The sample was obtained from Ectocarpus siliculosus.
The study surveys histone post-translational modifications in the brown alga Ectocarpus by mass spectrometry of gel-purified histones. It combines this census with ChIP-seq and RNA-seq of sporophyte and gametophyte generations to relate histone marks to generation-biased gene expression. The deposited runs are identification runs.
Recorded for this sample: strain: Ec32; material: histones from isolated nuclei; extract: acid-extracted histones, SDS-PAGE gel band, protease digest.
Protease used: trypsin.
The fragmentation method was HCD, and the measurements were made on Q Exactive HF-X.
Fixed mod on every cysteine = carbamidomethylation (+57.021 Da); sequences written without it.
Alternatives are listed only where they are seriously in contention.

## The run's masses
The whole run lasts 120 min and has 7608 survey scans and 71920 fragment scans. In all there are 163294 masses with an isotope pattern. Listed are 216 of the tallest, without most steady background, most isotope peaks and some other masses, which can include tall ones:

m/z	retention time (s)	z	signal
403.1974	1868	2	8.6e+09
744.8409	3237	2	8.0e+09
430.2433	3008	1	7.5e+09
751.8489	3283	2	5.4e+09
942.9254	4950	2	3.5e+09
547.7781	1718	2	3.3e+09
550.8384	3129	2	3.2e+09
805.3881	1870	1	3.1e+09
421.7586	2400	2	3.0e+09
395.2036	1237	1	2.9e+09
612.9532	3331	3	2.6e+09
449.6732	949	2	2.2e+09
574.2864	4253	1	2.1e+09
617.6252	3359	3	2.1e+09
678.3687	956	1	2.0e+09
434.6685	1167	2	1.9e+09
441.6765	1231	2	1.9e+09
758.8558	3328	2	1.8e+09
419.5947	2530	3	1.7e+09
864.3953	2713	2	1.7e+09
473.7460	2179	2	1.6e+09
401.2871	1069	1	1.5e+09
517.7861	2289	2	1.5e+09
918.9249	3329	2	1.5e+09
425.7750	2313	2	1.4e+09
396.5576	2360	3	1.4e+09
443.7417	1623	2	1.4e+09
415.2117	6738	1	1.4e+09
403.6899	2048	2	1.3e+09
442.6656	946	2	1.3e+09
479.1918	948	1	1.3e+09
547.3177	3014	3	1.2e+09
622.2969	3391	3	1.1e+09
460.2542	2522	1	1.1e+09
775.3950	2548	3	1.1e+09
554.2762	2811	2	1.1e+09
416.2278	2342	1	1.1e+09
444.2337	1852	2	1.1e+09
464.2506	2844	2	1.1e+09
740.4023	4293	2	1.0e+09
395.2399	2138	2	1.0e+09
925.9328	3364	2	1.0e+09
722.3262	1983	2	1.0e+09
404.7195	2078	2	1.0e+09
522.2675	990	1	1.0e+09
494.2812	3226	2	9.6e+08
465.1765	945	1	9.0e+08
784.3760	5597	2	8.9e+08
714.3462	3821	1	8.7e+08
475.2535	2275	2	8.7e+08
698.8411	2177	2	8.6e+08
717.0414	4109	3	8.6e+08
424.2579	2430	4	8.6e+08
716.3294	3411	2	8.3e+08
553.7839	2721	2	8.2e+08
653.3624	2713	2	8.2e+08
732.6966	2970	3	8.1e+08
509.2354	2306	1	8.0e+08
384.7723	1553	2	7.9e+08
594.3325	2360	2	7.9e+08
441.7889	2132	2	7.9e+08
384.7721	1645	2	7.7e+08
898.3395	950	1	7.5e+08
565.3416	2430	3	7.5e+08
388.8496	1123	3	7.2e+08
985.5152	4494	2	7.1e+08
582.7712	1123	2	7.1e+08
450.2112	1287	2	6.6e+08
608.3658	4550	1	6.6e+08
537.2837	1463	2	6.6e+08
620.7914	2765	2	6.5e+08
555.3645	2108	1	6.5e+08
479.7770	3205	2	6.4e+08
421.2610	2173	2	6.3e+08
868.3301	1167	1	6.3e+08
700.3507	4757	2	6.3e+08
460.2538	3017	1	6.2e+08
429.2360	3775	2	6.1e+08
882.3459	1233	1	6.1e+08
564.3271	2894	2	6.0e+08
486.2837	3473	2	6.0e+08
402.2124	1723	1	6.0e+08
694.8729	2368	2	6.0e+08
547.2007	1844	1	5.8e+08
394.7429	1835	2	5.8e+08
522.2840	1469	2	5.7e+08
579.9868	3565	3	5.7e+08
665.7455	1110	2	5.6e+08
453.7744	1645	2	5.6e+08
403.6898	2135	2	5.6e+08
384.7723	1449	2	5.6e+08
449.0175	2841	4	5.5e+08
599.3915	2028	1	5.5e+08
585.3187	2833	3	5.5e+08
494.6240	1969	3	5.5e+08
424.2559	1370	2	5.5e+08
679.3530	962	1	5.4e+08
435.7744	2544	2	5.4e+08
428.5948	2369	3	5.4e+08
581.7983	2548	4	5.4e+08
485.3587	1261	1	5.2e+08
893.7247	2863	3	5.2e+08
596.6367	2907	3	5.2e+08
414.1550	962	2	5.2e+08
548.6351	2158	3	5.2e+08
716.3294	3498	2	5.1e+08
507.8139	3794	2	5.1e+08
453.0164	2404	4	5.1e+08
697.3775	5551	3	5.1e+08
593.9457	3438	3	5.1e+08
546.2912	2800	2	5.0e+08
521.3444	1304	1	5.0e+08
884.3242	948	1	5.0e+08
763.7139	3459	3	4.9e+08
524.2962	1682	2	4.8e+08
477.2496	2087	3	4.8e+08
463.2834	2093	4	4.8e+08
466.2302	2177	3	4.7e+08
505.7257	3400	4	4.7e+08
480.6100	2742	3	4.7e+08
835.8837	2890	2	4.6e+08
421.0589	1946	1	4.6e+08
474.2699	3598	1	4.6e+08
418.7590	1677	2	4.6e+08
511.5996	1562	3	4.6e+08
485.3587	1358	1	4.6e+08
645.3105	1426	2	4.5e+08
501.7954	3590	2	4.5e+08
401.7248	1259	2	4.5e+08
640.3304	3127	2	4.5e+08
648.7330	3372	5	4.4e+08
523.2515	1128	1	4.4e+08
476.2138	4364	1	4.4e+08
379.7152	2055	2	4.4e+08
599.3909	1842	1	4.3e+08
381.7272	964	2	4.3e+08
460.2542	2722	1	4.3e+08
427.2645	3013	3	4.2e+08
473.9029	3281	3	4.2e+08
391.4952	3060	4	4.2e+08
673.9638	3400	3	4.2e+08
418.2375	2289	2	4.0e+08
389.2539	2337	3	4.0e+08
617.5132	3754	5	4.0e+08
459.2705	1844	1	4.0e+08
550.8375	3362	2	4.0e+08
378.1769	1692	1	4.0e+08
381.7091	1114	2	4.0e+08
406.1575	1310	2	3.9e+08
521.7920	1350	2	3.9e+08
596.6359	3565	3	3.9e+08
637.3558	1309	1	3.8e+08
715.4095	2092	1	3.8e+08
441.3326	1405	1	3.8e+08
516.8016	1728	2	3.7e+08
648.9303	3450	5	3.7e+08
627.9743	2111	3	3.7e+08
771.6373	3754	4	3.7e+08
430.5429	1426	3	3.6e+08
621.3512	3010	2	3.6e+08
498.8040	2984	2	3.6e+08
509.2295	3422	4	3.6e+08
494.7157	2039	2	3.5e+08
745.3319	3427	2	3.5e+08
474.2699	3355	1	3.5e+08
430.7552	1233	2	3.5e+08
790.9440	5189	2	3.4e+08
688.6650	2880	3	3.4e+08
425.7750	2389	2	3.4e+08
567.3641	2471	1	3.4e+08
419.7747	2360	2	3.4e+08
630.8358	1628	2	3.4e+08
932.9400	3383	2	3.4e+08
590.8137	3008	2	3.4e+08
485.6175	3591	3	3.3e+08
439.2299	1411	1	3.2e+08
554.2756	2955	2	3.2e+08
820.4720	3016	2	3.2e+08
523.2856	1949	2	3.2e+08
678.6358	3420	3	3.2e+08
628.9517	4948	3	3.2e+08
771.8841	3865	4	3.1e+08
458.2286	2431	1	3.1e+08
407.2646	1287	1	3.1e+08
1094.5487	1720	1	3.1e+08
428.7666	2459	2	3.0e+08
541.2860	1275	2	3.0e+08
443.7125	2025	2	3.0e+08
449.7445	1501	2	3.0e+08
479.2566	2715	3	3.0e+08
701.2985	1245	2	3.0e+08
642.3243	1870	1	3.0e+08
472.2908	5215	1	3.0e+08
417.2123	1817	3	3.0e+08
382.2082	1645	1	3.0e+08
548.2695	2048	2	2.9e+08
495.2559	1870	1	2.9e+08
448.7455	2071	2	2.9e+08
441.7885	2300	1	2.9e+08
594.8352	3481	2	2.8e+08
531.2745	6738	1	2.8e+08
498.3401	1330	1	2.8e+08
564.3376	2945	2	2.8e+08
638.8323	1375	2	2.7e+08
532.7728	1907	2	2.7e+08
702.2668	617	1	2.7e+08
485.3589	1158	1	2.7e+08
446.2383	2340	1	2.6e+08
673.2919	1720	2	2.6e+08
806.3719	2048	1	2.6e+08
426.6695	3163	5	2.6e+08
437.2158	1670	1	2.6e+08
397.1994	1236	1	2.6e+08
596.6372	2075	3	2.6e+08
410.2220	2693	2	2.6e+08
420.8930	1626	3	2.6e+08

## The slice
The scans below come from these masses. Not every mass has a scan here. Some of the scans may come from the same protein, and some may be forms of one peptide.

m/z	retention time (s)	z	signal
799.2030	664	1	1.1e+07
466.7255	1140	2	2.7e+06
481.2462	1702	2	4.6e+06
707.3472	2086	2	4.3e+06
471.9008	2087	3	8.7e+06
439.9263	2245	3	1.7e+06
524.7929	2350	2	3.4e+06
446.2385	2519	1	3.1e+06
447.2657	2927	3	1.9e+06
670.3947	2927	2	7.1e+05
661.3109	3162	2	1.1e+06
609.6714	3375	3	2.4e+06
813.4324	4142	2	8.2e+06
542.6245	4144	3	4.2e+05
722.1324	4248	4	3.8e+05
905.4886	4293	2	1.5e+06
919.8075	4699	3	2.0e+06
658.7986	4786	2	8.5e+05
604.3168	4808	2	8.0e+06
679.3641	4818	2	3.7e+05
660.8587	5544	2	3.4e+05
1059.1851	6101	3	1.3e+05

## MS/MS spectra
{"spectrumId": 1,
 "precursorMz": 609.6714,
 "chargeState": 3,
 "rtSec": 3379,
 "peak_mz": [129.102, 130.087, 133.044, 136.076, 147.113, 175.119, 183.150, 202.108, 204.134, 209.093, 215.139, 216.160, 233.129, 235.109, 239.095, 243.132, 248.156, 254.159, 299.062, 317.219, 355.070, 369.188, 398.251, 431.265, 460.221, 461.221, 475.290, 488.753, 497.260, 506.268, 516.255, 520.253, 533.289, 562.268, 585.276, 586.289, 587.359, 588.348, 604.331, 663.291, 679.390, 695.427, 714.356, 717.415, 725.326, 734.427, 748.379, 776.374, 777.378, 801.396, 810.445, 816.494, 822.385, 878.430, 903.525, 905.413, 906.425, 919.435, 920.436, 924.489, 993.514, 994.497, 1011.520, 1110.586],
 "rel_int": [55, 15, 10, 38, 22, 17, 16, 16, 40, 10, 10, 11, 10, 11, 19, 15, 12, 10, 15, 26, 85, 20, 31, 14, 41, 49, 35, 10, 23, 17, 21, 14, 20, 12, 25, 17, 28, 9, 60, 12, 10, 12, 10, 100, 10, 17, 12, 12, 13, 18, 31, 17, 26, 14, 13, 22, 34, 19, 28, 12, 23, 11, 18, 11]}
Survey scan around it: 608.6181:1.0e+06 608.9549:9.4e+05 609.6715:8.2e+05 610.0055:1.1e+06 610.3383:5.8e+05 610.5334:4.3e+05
Annotated peaks: y1 (147.113); y2 (204.134); y3 (317.219); y5 (475.290); y6 (604.331); y7 (717.415); y8 (816.494); y9 (903.525); b3 (398.251); b4++ (248.156); b6 (695.427); b7 (810.445); b8 (924.489); b9 (1011.520); b9++ (506.268); b10 (1110.586); y1-H2O (129.102); y1-NH3 (130.087); b9-H2O (993.514); b9-NH3 (994.497); b9-H2O++ (497.260)
Candidate: QRIPISDNSVIEGTLGK - 0.99

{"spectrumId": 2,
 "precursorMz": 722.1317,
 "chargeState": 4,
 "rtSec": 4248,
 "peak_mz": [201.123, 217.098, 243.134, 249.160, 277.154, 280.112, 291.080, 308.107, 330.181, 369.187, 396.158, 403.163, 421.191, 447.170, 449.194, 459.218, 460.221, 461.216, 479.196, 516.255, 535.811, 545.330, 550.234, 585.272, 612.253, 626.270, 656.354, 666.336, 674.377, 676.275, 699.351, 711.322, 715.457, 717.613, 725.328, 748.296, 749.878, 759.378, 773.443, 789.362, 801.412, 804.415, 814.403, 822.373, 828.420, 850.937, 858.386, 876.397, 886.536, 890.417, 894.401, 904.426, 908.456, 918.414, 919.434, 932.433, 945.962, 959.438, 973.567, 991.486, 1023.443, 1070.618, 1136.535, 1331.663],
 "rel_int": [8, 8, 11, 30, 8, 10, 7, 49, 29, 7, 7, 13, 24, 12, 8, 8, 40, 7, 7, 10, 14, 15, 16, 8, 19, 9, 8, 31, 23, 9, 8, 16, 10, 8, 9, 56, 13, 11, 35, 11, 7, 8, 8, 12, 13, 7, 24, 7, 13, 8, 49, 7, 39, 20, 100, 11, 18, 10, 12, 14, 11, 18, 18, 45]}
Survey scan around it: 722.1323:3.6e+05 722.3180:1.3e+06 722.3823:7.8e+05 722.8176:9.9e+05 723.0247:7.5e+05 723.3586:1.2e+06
Annotated peaks: y5 (545.330); y6 (674.377); y7 (773.443); y8 (886.536); y9 (973.567); y10 (1070.618); y10++ (535.811); b8 (814.403); b17++ (850.937); b18++ (908.456); y6-H2O (656.354); b14-H2O++ (699.351); b15-H2O++ (749.878); b20-H2O++ (991.486)
Candidate: KIAEGEADKLGDTSTLADPSIVEGLVEK - 0.90

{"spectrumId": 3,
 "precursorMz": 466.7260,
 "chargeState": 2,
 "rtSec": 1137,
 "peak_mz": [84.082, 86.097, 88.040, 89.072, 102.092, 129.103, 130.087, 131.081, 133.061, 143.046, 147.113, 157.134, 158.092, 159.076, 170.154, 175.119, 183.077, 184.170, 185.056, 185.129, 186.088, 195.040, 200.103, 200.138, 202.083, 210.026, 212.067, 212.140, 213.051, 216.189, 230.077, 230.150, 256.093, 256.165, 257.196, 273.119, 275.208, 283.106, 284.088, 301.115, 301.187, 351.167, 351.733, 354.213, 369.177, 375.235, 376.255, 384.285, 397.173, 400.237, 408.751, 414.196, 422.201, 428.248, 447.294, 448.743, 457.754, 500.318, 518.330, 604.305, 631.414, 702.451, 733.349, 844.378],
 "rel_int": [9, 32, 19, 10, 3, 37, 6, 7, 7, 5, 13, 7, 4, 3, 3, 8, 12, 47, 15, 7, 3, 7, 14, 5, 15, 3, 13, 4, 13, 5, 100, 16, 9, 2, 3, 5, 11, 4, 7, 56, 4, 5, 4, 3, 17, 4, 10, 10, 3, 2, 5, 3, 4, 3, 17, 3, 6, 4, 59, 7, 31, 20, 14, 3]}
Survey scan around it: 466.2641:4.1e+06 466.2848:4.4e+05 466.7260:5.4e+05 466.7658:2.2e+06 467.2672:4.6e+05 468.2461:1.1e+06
Annotated peaks: y1 (175.119); y3 (375.235); y5 (604.305); y6 (733.349); b2 (200.103); y1-NH3 (158.092); y7-NH3 (844.378); y7-H2O++ (422.201); b2-NH3 (183.077); Imm-L/I (86.097); Imm-D (88.040)
Candidate: AQENDSIR - 0.90

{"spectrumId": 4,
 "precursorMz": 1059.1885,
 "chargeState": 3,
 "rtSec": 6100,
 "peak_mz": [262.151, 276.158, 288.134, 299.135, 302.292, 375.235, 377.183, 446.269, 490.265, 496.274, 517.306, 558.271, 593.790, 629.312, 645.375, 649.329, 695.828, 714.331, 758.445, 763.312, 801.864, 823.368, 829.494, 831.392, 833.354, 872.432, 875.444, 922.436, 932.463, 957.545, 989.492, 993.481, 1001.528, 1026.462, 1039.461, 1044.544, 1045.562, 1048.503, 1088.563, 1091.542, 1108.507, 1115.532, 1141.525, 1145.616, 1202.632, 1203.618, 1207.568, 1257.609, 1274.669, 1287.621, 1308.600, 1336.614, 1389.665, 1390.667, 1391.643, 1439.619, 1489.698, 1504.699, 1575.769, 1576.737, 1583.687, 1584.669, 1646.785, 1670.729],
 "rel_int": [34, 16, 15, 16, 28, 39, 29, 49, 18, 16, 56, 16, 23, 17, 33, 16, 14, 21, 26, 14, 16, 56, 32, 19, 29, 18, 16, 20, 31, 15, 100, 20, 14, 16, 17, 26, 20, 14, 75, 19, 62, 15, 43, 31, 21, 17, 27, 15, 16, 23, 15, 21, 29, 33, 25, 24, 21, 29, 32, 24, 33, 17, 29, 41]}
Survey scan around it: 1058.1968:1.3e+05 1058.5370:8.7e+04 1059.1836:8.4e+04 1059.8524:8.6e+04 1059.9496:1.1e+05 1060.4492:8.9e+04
Annotated peaks: y2 (262.151); y3 (375.235); y4 (446.269); y5 (517.306); y6 (645.375); y7 (758.445); y8 (829.494); y9 (957.545); y11 (1145.616); y12 (1274.669); y14 (1504.699); y15 (1575.769); y16 (1646.785); b10 (831.392); b14 (1115.532); b16 (1257.609); b4-H2O (299.135)
Candidate: SASAASEGAVAAAAAAAAQAADDETSQALQAALSR as its M+2 isotope - 0.90

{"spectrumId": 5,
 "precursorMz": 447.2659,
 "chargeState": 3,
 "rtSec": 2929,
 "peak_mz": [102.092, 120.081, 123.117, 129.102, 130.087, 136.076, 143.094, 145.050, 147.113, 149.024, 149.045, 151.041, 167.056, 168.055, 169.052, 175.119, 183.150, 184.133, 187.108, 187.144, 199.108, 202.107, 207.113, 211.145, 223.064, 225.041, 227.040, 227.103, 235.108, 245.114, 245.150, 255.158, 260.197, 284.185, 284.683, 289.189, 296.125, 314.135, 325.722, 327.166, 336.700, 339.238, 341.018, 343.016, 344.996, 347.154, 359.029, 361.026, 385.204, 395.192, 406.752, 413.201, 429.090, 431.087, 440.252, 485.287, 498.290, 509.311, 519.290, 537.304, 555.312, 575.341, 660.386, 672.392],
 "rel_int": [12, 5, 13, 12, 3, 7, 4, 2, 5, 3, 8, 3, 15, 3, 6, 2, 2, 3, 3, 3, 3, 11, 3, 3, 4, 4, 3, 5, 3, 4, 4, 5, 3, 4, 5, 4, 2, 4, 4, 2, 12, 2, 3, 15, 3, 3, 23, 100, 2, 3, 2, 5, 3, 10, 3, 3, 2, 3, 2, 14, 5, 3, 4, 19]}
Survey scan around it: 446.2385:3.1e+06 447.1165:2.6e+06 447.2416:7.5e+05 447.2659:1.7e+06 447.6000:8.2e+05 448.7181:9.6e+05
Annotated peaks: y1 (147.113); y2 (260.197); y5 (575.341); y6 (672.392); y6++ (336.700); b5 (555.312); y1-H2O (129.102); y1-NH3 (130.087); b3-H2O (327.166); b5-H2O (537.304)
Candidate: ESKPIIPESVLK - 0.90

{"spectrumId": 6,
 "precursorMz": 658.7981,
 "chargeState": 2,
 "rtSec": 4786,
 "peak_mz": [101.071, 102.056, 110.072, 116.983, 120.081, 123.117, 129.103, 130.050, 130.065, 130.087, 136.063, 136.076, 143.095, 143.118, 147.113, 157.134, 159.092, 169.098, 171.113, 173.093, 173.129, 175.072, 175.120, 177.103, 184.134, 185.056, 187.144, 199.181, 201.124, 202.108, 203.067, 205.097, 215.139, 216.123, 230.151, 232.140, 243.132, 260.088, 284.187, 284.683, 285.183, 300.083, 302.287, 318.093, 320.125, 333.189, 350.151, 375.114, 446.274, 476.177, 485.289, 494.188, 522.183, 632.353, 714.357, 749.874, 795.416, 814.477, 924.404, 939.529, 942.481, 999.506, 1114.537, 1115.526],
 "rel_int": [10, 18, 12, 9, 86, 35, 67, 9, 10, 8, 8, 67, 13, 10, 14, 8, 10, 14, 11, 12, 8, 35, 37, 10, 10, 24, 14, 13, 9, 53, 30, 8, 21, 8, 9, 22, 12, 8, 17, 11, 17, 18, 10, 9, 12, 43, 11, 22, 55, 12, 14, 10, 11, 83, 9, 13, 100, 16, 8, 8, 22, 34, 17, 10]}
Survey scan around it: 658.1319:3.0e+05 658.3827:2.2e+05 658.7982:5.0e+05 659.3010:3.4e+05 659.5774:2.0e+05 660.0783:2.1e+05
Annotated peaks: y1 (175.120); y2 (232.140); y3 (333.189); y4 (446.274); y5 (632.353); y6 (795.416); y7 (942.481); y8 (999.506); y9 (1114.537); b2 (203.067); b3 (318.093); b4 (375.114); b5 (522.183); b2-H2O (185.056); b3-H2O (300.083); a2 (175.072); a5 (494.188); int. GF-CO (177.103); int. IT-CO (187.144); int. GF (205.097); int. IT (215.139); int. SDG (260.088); int. DGF (320.125); int. YW (350.151); Imm-F (120.081); Imm-Y (136.076); Imm-W (159.092)
Candidate: DSDGFYWITGR - 0.99

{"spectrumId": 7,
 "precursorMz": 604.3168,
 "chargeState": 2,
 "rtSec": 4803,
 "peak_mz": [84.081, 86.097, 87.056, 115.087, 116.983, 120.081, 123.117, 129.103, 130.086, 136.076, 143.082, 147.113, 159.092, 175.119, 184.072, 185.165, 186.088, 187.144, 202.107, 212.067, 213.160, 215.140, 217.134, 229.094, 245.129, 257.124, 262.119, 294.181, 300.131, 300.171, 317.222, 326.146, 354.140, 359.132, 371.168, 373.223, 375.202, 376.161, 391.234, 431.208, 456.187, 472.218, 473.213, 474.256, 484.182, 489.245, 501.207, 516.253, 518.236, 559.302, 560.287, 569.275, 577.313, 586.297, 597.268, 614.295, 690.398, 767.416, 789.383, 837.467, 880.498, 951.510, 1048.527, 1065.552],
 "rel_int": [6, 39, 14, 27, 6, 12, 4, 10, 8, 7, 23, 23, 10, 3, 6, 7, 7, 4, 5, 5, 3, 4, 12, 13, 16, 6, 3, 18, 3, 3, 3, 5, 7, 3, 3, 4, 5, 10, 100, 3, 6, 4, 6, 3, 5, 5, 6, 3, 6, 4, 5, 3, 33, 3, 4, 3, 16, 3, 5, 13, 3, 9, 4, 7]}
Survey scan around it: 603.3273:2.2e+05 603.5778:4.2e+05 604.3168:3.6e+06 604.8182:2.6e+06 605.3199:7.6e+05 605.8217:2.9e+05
Annotated peaks: y1 (147.113); y2 (294.181); y3 (391.234); y4 (577.313); y5 (690.398); y6 (837.467); y7 (951.510); y8 (1065.552); b2 (143.082); b3 (257.124); b4 (371.168); b5 (518.236); y1-H2O (129.103); y1-NH3 (130.086); y3-H2O (373.223); y4-H2O (559.302); y4-NH3 (560.287); y8-NH3 (1048.527); b4-NH3 (354.140); b5-NH3 (501.207); b6-NH3 (614.295); a2 (115.087); int. AN (186.088); int. PF-CO (217.134); int. NN (229.094); int. PF (245.129); int. NF (262.119); int. ANN (300.131); int. LW (300.171); int. NFL (375.202); int. NNF (376.161); int. WPF (431.208); int. NNFL (489.245); Imm-K-NH3 (84.081); Imm-L/I (86.097); Imm-N (87.056); Imm-F (120.081); Imm-W (159.092)
Candidate: AANNFLWPFK - 0.99

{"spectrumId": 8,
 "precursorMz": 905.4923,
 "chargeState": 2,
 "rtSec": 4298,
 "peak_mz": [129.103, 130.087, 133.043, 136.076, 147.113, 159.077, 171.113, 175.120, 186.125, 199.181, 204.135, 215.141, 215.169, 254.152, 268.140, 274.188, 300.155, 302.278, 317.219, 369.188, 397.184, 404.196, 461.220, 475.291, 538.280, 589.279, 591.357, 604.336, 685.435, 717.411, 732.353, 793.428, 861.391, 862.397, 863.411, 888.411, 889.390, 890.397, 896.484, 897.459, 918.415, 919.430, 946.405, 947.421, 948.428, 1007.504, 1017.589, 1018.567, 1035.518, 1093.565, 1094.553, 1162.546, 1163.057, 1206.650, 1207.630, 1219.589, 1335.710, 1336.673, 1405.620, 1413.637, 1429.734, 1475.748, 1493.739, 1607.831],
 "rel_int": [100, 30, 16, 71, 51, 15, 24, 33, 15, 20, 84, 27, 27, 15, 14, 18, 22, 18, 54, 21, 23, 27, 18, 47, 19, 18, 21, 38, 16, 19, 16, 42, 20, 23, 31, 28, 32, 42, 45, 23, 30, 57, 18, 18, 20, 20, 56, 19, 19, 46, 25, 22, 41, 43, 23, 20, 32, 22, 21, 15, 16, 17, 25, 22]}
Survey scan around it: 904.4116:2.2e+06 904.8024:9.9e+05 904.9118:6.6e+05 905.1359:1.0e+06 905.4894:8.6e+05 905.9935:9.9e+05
Against scan 1, the neutral mass is about 17.02 Da lighter. The peaks in common include scan 1's y1, y2, y3, y5, y6 and y7. Shifted by that mass: that scan's b7 to 793.428, b10 to 1093.565.
Annotated peaks: y1 (147.113); y2 (204.135); y3 (317.219); y5 (475.291); y6 (604.336); y7 (717.411); y14 (1429.734); b2 (268.140); b5 (591.357); b7 (793.428); b10 (1093.565); b11 (1206.650); b12 (1335.710); b14 (1493.739); y1-H2O (129.103); y1-NH3 (130.087); y2-H2O (186.125); b10-H2O++ (538.280); b14-H2O (1475.748); p-H2O++ (896.484); int. IEG (300.155)
Candidate: (-17.03)-QRIPISDNSVIEGTLGK - 0.99

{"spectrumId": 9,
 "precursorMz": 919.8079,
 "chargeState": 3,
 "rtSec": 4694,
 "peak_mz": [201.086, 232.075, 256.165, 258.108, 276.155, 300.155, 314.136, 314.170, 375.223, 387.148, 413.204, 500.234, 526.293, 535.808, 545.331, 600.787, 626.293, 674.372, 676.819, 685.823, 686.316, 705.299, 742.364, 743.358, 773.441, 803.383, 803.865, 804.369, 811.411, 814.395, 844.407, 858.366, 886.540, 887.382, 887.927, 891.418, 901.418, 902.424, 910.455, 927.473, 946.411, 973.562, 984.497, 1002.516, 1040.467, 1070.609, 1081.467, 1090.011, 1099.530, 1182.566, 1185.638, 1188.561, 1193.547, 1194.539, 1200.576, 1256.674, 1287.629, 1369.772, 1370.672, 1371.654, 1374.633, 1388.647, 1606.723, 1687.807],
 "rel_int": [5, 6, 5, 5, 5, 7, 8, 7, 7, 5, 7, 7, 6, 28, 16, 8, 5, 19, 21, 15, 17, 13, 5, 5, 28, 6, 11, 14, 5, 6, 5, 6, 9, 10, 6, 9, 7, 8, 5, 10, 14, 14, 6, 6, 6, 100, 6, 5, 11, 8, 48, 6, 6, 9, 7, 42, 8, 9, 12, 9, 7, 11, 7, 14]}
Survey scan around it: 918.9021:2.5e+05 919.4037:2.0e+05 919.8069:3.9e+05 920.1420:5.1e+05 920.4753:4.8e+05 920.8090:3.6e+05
Relative to scan 2, the neutral mass is about 128.10 Da lighter. The peaks in common include that scan's y5, y6, y7, y9, y10 and y10++. Moved by the same mass, divided by the ion's charge: scan 2's b18++ to 844.407 (b17++ here).
Annotated peaks: y2 (276.155); y3 (375.223); y5 (545.331); y6 (674.372); y7 (773.441); y9 (973.562); y10 (1070.609); y10++ (535.808); y11 (1185.638); y12 (1256.674); y13 (1369.772); b3 (314.170); b5 (500.234); b8 (814.395); b9 (927.473); b10 (984.497); b11 (1099.530); b12 (1200.576); b12++ (600.787); b14 (1388.647); b17 (1687.807); b17++ (844.407); b9-NH3 (910.455); b12-H2O (1182.566); b14-H2O++ (685.823); b14-NH3++ (686.316); b15-H2O++ (742.364); int. AE (201.086); int. AEG (258.108); int. LAD (300.155); int. AEGE (387.148); int. DPSI (413.204)
Candidate: IAEGEADKLGDTSTLADPSIVEGLVEK - 0.99

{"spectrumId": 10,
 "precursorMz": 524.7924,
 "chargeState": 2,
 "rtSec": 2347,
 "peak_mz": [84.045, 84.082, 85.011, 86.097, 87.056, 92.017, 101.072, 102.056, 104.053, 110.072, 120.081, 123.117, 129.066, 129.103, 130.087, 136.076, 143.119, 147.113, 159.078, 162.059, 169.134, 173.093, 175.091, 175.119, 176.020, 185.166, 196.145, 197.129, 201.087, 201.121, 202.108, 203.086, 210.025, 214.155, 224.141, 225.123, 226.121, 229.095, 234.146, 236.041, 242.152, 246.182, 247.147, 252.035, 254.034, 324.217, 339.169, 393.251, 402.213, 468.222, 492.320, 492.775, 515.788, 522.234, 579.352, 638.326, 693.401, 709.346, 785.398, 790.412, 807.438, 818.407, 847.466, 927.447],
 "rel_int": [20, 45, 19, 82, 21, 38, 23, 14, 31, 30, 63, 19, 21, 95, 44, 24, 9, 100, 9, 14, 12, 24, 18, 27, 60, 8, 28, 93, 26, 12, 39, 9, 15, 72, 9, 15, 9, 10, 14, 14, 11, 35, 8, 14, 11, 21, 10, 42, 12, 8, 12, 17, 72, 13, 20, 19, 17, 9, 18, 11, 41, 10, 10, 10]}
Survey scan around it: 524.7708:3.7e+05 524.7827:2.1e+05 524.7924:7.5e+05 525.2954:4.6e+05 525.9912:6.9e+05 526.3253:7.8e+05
Annotated peaks: y1 (147.113); y2 (246.182); y3 (393.251); y4 (492.320); y5 (579.352); y6 (693.401); y7 (807.438); b2 (242.152); y1-H2O (129.103); y1-NH3 (130.087); y7-NH3 (790.412); b2-H2O (224.141); b2-NH3 (225.123); b3-NH3 (339.169); b6-H2O (638.326); b7-H2O (785.398); a1 (101.072); a2 (214.155); p-H2O++ (515.788); int. NN (229.095); int. VF (247.147); Imm-Q-NH3 (84.045); Imm-K-NH3 (84.082); Imm-L/I (86.097); Imm-N (87.056); Imm-F (120.081)
Candidate: QINNSVFVK - 0.99

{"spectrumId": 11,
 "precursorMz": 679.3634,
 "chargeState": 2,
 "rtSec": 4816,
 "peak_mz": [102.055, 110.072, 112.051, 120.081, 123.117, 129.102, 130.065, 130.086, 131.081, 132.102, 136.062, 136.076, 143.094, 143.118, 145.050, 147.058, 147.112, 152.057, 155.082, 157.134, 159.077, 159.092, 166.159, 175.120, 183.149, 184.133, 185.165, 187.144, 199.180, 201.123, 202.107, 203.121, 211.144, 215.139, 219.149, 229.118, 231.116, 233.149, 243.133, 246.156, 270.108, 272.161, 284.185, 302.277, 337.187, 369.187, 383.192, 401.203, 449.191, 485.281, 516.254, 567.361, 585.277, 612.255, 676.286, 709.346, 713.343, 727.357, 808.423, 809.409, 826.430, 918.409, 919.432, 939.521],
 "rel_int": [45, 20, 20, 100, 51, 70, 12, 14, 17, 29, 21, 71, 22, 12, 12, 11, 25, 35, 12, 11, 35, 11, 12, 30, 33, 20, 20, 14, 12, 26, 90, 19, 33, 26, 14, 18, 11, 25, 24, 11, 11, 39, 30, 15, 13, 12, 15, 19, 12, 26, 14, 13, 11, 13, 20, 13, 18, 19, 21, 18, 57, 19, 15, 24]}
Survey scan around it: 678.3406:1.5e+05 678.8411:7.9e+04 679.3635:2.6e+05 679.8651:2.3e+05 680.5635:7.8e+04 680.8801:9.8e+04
Annotated peaks: y1 (132.102); y2 (233.149); b2 (211.144); b7 (727.357); b8 (826.430); b9 (939.521); y2-H2O (215.139); y3-H2O (272.161); y4-H2O (401.203); b7-H2O (709.346); b8-H2O (808.423); b8-NH3 (809.409); a2 (183.149); Imm-E (102.055)
Candidate: IPISDNSVIEGTL - 0.99

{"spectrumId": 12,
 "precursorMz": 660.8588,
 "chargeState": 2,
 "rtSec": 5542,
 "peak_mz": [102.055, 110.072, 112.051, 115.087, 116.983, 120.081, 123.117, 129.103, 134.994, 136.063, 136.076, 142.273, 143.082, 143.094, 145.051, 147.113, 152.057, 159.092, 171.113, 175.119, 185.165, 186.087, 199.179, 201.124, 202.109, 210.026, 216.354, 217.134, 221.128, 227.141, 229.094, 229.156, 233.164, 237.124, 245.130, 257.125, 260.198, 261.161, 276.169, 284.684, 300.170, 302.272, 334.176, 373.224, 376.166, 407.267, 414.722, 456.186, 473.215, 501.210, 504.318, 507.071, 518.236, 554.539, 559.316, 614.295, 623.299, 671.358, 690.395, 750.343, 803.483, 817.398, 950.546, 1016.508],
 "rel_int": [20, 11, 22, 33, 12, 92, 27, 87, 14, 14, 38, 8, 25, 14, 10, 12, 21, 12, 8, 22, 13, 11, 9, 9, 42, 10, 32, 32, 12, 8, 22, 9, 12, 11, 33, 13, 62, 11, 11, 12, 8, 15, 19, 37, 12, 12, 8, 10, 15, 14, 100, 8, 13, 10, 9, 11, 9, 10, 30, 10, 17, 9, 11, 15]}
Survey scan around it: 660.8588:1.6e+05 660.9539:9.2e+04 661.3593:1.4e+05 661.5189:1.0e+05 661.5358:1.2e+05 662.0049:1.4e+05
Relative to scan 7, this peptide measures about 113.08 Da heavier. The peaks in common include that scan's b2, b3 and b5. Moved by the same mass: scan 7's y1 to 260.198 (y2 here), y2 to 407.267 (y3 here), y3 to 504.318 (y4 here), y4 to 690.395 (y5 here), y5 to 803.483 (y6 here).
Annotated peaks: y2 (260.198); y3 (407.267); y4 (504.318); y5 (690.395); y6 (803.483); y7 (950.546); b2 (143.082); b3 (257.125); b5 (518.236); b7 (817.398); b5-NH3 (501.210); b6-NH3 (614.295); a2 (115.087); int. PFK (373.224); Imm-F (120.081); Imm-W (159.092)
Candidate: AANNFLWPFKL - 0.99

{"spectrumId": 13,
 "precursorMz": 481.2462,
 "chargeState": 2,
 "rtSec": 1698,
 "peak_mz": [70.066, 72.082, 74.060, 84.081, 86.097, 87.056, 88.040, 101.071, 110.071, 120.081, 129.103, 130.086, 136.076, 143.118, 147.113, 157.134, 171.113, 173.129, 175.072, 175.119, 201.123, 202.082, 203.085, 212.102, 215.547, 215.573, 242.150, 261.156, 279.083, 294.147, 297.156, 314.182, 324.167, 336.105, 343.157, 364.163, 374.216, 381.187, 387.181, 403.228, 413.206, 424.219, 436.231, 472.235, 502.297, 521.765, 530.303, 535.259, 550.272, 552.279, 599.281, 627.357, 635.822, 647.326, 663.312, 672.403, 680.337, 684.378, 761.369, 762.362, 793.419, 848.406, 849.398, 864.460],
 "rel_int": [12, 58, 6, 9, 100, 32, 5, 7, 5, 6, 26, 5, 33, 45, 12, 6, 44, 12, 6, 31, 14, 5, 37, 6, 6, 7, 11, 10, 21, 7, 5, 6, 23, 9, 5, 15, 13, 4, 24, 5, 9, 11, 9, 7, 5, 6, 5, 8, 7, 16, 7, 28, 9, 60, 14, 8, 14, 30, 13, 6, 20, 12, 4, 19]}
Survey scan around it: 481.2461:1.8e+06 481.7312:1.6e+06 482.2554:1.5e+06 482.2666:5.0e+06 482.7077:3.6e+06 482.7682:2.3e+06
Annotated peaks: y1 (175.119); y4 (436.231); y5 (550.272); y6 (647.326); y6++ (324.167); y7 (761.369); y7++ (381.187); y8 (848.406); b2 (201.123); b3-H2O (297.156); a2 (173.129); Imm-P (70.066); Imm-L/I (86.097); Imm-N (87.056); Imm-F (120.081)
Candidate: LSNPNGGFR - 0.99
Likely co-fragmented peptide: M(+15.99)MGPGVAAGR (2+), giving b2 (279.083); b3 (336.105); y4 (374.216); y6 (530.303); y7 (627.357); y8 (684.378)

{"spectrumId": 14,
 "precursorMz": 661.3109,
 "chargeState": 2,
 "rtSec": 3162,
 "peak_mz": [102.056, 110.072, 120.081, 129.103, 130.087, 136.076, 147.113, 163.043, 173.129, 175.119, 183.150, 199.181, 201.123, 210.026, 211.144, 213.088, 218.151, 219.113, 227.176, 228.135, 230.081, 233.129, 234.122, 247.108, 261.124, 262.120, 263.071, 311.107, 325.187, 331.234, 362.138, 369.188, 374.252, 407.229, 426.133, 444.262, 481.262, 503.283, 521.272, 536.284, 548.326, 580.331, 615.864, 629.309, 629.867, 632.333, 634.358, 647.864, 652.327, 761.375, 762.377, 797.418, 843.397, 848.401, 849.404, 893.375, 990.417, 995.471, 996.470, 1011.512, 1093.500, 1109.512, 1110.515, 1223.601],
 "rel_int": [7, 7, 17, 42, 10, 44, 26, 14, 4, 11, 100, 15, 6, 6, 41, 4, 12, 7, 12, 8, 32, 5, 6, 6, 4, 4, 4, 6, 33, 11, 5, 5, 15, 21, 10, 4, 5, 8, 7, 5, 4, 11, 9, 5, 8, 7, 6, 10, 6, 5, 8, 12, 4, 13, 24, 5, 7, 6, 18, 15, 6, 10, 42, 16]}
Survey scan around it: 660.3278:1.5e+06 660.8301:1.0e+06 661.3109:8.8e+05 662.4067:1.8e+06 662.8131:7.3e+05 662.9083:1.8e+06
Annotated peaks: y1 (147.113); y3 (407.229); y4 (521.272); y5 (634.358); y6 (797.418); y8 (1011.512); b2 (311.107); b3 (426.133); y1-H2O (129.103); y1-NH3 (130.087); b2-CH4SO (247.108); b3-CH4SO (362.138); p-CH4SO++ (629.309); Imm-Y (136.076)
Candidate: YM(+15.99)DVYLNPYK - 0.99

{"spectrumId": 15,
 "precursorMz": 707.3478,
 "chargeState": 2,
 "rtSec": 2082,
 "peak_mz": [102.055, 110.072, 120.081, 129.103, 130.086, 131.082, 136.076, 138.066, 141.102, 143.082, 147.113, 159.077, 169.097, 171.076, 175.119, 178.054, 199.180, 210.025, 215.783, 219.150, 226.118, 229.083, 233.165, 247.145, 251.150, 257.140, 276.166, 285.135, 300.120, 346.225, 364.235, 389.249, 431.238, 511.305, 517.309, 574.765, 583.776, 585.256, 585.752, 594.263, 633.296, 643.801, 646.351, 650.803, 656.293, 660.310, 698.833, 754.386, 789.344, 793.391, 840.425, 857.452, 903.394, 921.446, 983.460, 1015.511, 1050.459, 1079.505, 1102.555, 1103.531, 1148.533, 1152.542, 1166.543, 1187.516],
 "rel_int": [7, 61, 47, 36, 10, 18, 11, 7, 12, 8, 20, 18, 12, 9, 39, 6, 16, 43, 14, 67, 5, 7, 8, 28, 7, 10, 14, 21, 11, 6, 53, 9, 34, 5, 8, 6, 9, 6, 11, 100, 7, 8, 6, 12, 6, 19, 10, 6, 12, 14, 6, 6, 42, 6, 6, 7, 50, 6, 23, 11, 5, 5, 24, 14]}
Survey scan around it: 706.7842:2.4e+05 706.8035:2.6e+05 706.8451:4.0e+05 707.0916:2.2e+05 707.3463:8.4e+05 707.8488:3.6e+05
Annotated peaks: y1 (175.119); y4 (431.238); y7 (660.310); y8 (789.344); y9 (903.394); y10 (1050.459); y11 (1187.516); y11++ (594.263); y12++ (650.803); b3 (364.235); b4 (511.305); b6 (754.386); b9 (983.460); y11-H2O++ (585.256); y11-NH3++ (585.752); b3-H2O (346.225); b7-H2O (793.391); a2 (199.180); p-NH3++ (698.833); int. LH (251.150); int. HF-CO (257.140); int. HF (285.135); Imm-E (102.055); Imm-H (110.072); Imm-F (120.081)
Candidate: LLHFNEGGDAGQR - 0.99

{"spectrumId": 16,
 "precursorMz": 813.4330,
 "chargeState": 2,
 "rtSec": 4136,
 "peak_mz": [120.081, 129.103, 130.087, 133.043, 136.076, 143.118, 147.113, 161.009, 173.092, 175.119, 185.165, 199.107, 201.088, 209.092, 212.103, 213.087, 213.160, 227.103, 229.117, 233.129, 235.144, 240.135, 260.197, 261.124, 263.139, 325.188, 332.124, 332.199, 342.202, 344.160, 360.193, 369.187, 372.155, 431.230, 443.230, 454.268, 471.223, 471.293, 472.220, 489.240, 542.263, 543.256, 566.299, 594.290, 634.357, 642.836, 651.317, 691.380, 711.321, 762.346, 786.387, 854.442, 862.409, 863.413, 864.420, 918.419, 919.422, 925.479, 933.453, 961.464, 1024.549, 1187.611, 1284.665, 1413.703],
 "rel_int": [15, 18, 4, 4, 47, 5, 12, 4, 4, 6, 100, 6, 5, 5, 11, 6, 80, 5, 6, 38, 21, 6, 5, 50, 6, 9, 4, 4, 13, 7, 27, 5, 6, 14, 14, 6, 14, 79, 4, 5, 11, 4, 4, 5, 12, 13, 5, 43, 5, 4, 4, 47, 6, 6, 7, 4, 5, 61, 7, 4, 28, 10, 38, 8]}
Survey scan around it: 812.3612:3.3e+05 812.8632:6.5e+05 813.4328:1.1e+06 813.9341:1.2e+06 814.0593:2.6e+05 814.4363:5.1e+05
Annotated peaks: y1 (147.113); y2 (260.197); y4 (471.293); y5 (634.357); y6 (691.380); y7 (854.442); y8 (925.479); y9 (1024.549); y10 (1187.611); y11 (1284.665); y11++ (642.836); y12 (1413.703); b2 (213.160); b3 (342.202); y1-H2O (129.103); y1-NH3 (130.087); y4-NH3 (454.268); a2 (185.165); int. EP-CO (199.107); int. EP-H2O (209.092); int. PN (212.103); int. EP (227.103); int. VE (229.117); int. PY-CO (233.129); int. YV-CO (235.144); int. PY (261.124); int. YV (263.139); int. PNL (325.188); int. PYV (360.193); int. PYVA (431.230); int. PYVAY (594.290); int. PYVAYG (651.317); Imm-Y (136.076)
Candidate: LVEPYVAYGYPNLK - 0.99

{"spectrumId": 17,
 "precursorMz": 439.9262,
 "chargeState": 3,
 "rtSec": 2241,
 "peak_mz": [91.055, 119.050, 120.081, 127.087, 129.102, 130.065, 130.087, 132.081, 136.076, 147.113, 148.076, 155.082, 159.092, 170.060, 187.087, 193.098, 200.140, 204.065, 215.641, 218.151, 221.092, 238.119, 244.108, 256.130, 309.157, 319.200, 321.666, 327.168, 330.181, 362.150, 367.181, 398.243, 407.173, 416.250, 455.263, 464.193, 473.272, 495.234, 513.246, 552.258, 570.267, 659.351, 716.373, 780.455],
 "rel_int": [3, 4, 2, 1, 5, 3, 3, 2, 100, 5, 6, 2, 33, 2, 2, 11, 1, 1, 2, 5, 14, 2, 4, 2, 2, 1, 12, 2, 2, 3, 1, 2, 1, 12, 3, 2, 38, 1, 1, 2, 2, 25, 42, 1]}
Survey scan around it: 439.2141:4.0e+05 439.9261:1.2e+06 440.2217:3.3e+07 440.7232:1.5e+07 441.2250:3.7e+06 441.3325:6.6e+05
Annotated peaks: y1 (147.113); b3 (398.243); y1-H2O (129.102); y1-NH3 (130.087); b2-NH3++ (127.087); Imm-F (120.081)
Candidate: LRQINNSVFVK - 0.60
Likely co-fragmented peptide: YGWGPTAK (2+), giving y2 (218.151); b2 (221.092); y3 (319.200); b3 (407.173); y4 (416.250); b4 (464.193); y5 (473.272); y6 (659.351); y7 (716.373)

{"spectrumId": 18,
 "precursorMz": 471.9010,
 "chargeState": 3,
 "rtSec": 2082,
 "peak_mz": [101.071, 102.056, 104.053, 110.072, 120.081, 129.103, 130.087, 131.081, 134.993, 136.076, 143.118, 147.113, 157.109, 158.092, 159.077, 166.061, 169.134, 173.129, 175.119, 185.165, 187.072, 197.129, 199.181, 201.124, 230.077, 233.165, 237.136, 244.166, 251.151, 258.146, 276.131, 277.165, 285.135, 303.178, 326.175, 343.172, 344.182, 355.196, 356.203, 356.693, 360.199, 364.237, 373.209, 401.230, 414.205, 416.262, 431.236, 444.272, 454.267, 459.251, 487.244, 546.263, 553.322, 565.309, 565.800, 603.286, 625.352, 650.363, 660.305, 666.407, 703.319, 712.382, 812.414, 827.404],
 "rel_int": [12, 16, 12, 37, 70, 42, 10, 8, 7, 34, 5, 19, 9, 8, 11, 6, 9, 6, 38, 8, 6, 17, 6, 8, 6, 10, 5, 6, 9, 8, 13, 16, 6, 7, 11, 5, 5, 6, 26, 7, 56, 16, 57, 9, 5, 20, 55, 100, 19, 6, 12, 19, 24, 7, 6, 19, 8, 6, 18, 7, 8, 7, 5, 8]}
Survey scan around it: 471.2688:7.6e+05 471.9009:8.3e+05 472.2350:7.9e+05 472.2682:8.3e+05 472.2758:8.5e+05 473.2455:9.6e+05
The same neutral mass as scan 15, in a different charge state and at about the same time. Shared peaks include scan 15's b3, y1, y4 and y7.
Annotated peaks: y1 (175.119); y2 (303.178); y3 (360.199); y4 (431.236); y5 (546.263); y6 (603.286); y7 (660.305); b3 (364.237); b5 (625.352); y1-H2O (157.109); y1-NH3 (158.092); y3-NH3 (343.172); y4-NH3 (414.205); a2 (199.181); int. GGD (230.077); Imm-Q (101.071); Imm-E (102.056); Imm-H (110.072); Imm-F (120.081)
Candidate: LLHFNEGGDAGQR - 0.99
Likely co-fragmented peptide: RAQMTDFDRFK (3+), giving y1 (147.113); b3 (356.203); b4 (487.244); y4 (565.309); b6 (703.319); y5 (712.382); y6 (827.404)

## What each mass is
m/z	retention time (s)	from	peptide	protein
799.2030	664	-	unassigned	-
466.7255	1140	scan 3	AQENDSIR	60S ribosomal protein L7 (D8LCF0)
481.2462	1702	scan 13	LSNPNGGFR	60S ribosomal protein L7 (D8LCF0)
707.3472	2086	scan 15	LLHFNEGGDAGQR	60S ribosomal protein L7 (D8LCF0)
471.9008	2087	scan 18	LLHFNEGGDAGQR	60S ribosomal protein L7 (D8LCF0)
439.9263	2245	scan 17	LRQINNSVFVK (uncertain)	60S ribosomal protein L7 (D8LCF0), if the peptide is right
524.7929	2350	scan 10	QINNSVFVK	60S ribosomal protein L7 (D8LCF0)
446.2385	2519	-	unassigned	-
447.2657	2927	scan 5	ESKPIIPESVLK	60S ribosomal protein L7 (D8LCF0)
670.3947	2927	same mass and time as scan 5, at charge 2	ESKPIIPESVLK	60S ribosomal protein L7 (D8LCF0)
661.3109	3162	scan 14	YM(+15.99)DVYLNPYK	Acetyl-coenzyme A synthetase (D8LF03)
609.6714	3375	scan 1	QRIPISDNSVIEGTLGK	60S ribosomal protein L7 (D8LCF0)
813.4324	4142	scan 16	LVEPYVAYGYPNLK	60S ribosomal protein L7 (D8LCF0)
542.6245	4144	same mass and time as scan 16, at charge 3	LVEPYVAYGYPNLK	60S ribosomal protein L7 (D8LCF0)
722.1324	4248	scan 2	KIAEGEADKLGDTSTLADPSIVEGLVEK	Acetyl-coenzyme A synthetase (D8LF03)
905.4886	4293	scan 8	(-17.03)-QRIPISDNSVIEGTLGK	60S ribosomal protein L7 (D8LCF0)
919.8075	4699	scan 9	IAEGEADKLGDTSTLADPSIVEGLVEK	Acetyl-coenzyme A synthetase (D8LF03)
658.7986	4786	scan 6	DSDGFYWITGR	Acetyl-coenzyme A synthetase (D8LF03)
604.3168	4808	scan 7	AANNFLWPFK	60S ribosomal protein L7 (D8LCF0)
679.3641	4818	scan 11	IPISDNSVIEGTL	60S ribosomal protein L7 (D8LCF0)
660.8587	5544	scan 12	AANNFLWPFKL	60S ribosomal protein L7 (D8LCF0)
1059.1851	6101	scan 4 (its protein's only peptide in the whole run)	SASAASEGAVAAAAAAAAQAADDETSQALQAALSR as its M+2 isotope	ACC (rests on one peptide)

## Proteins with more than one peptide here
- Scans 1, 3, 5, 7, 8, 10, 11, 12, 13, 15, 16 and 18: 10 peptides of 60S ribosomal protein L7 (Esi_0103_0025, D8LCF0). These scans cover residues 8-19, 62-69, 115-123, 134-147, 164-180, 202-220 and 223-235 of its 247 residues. Scan 17 may belong here too.
- Scans 2, 6, 9 and 14: 4 peptides of Acetyl-coenzyme A synthetase (Esi_0014_0168, D8LF03). These scans cover residues 518-527, 539-549 and 651-678 of its 688 residues.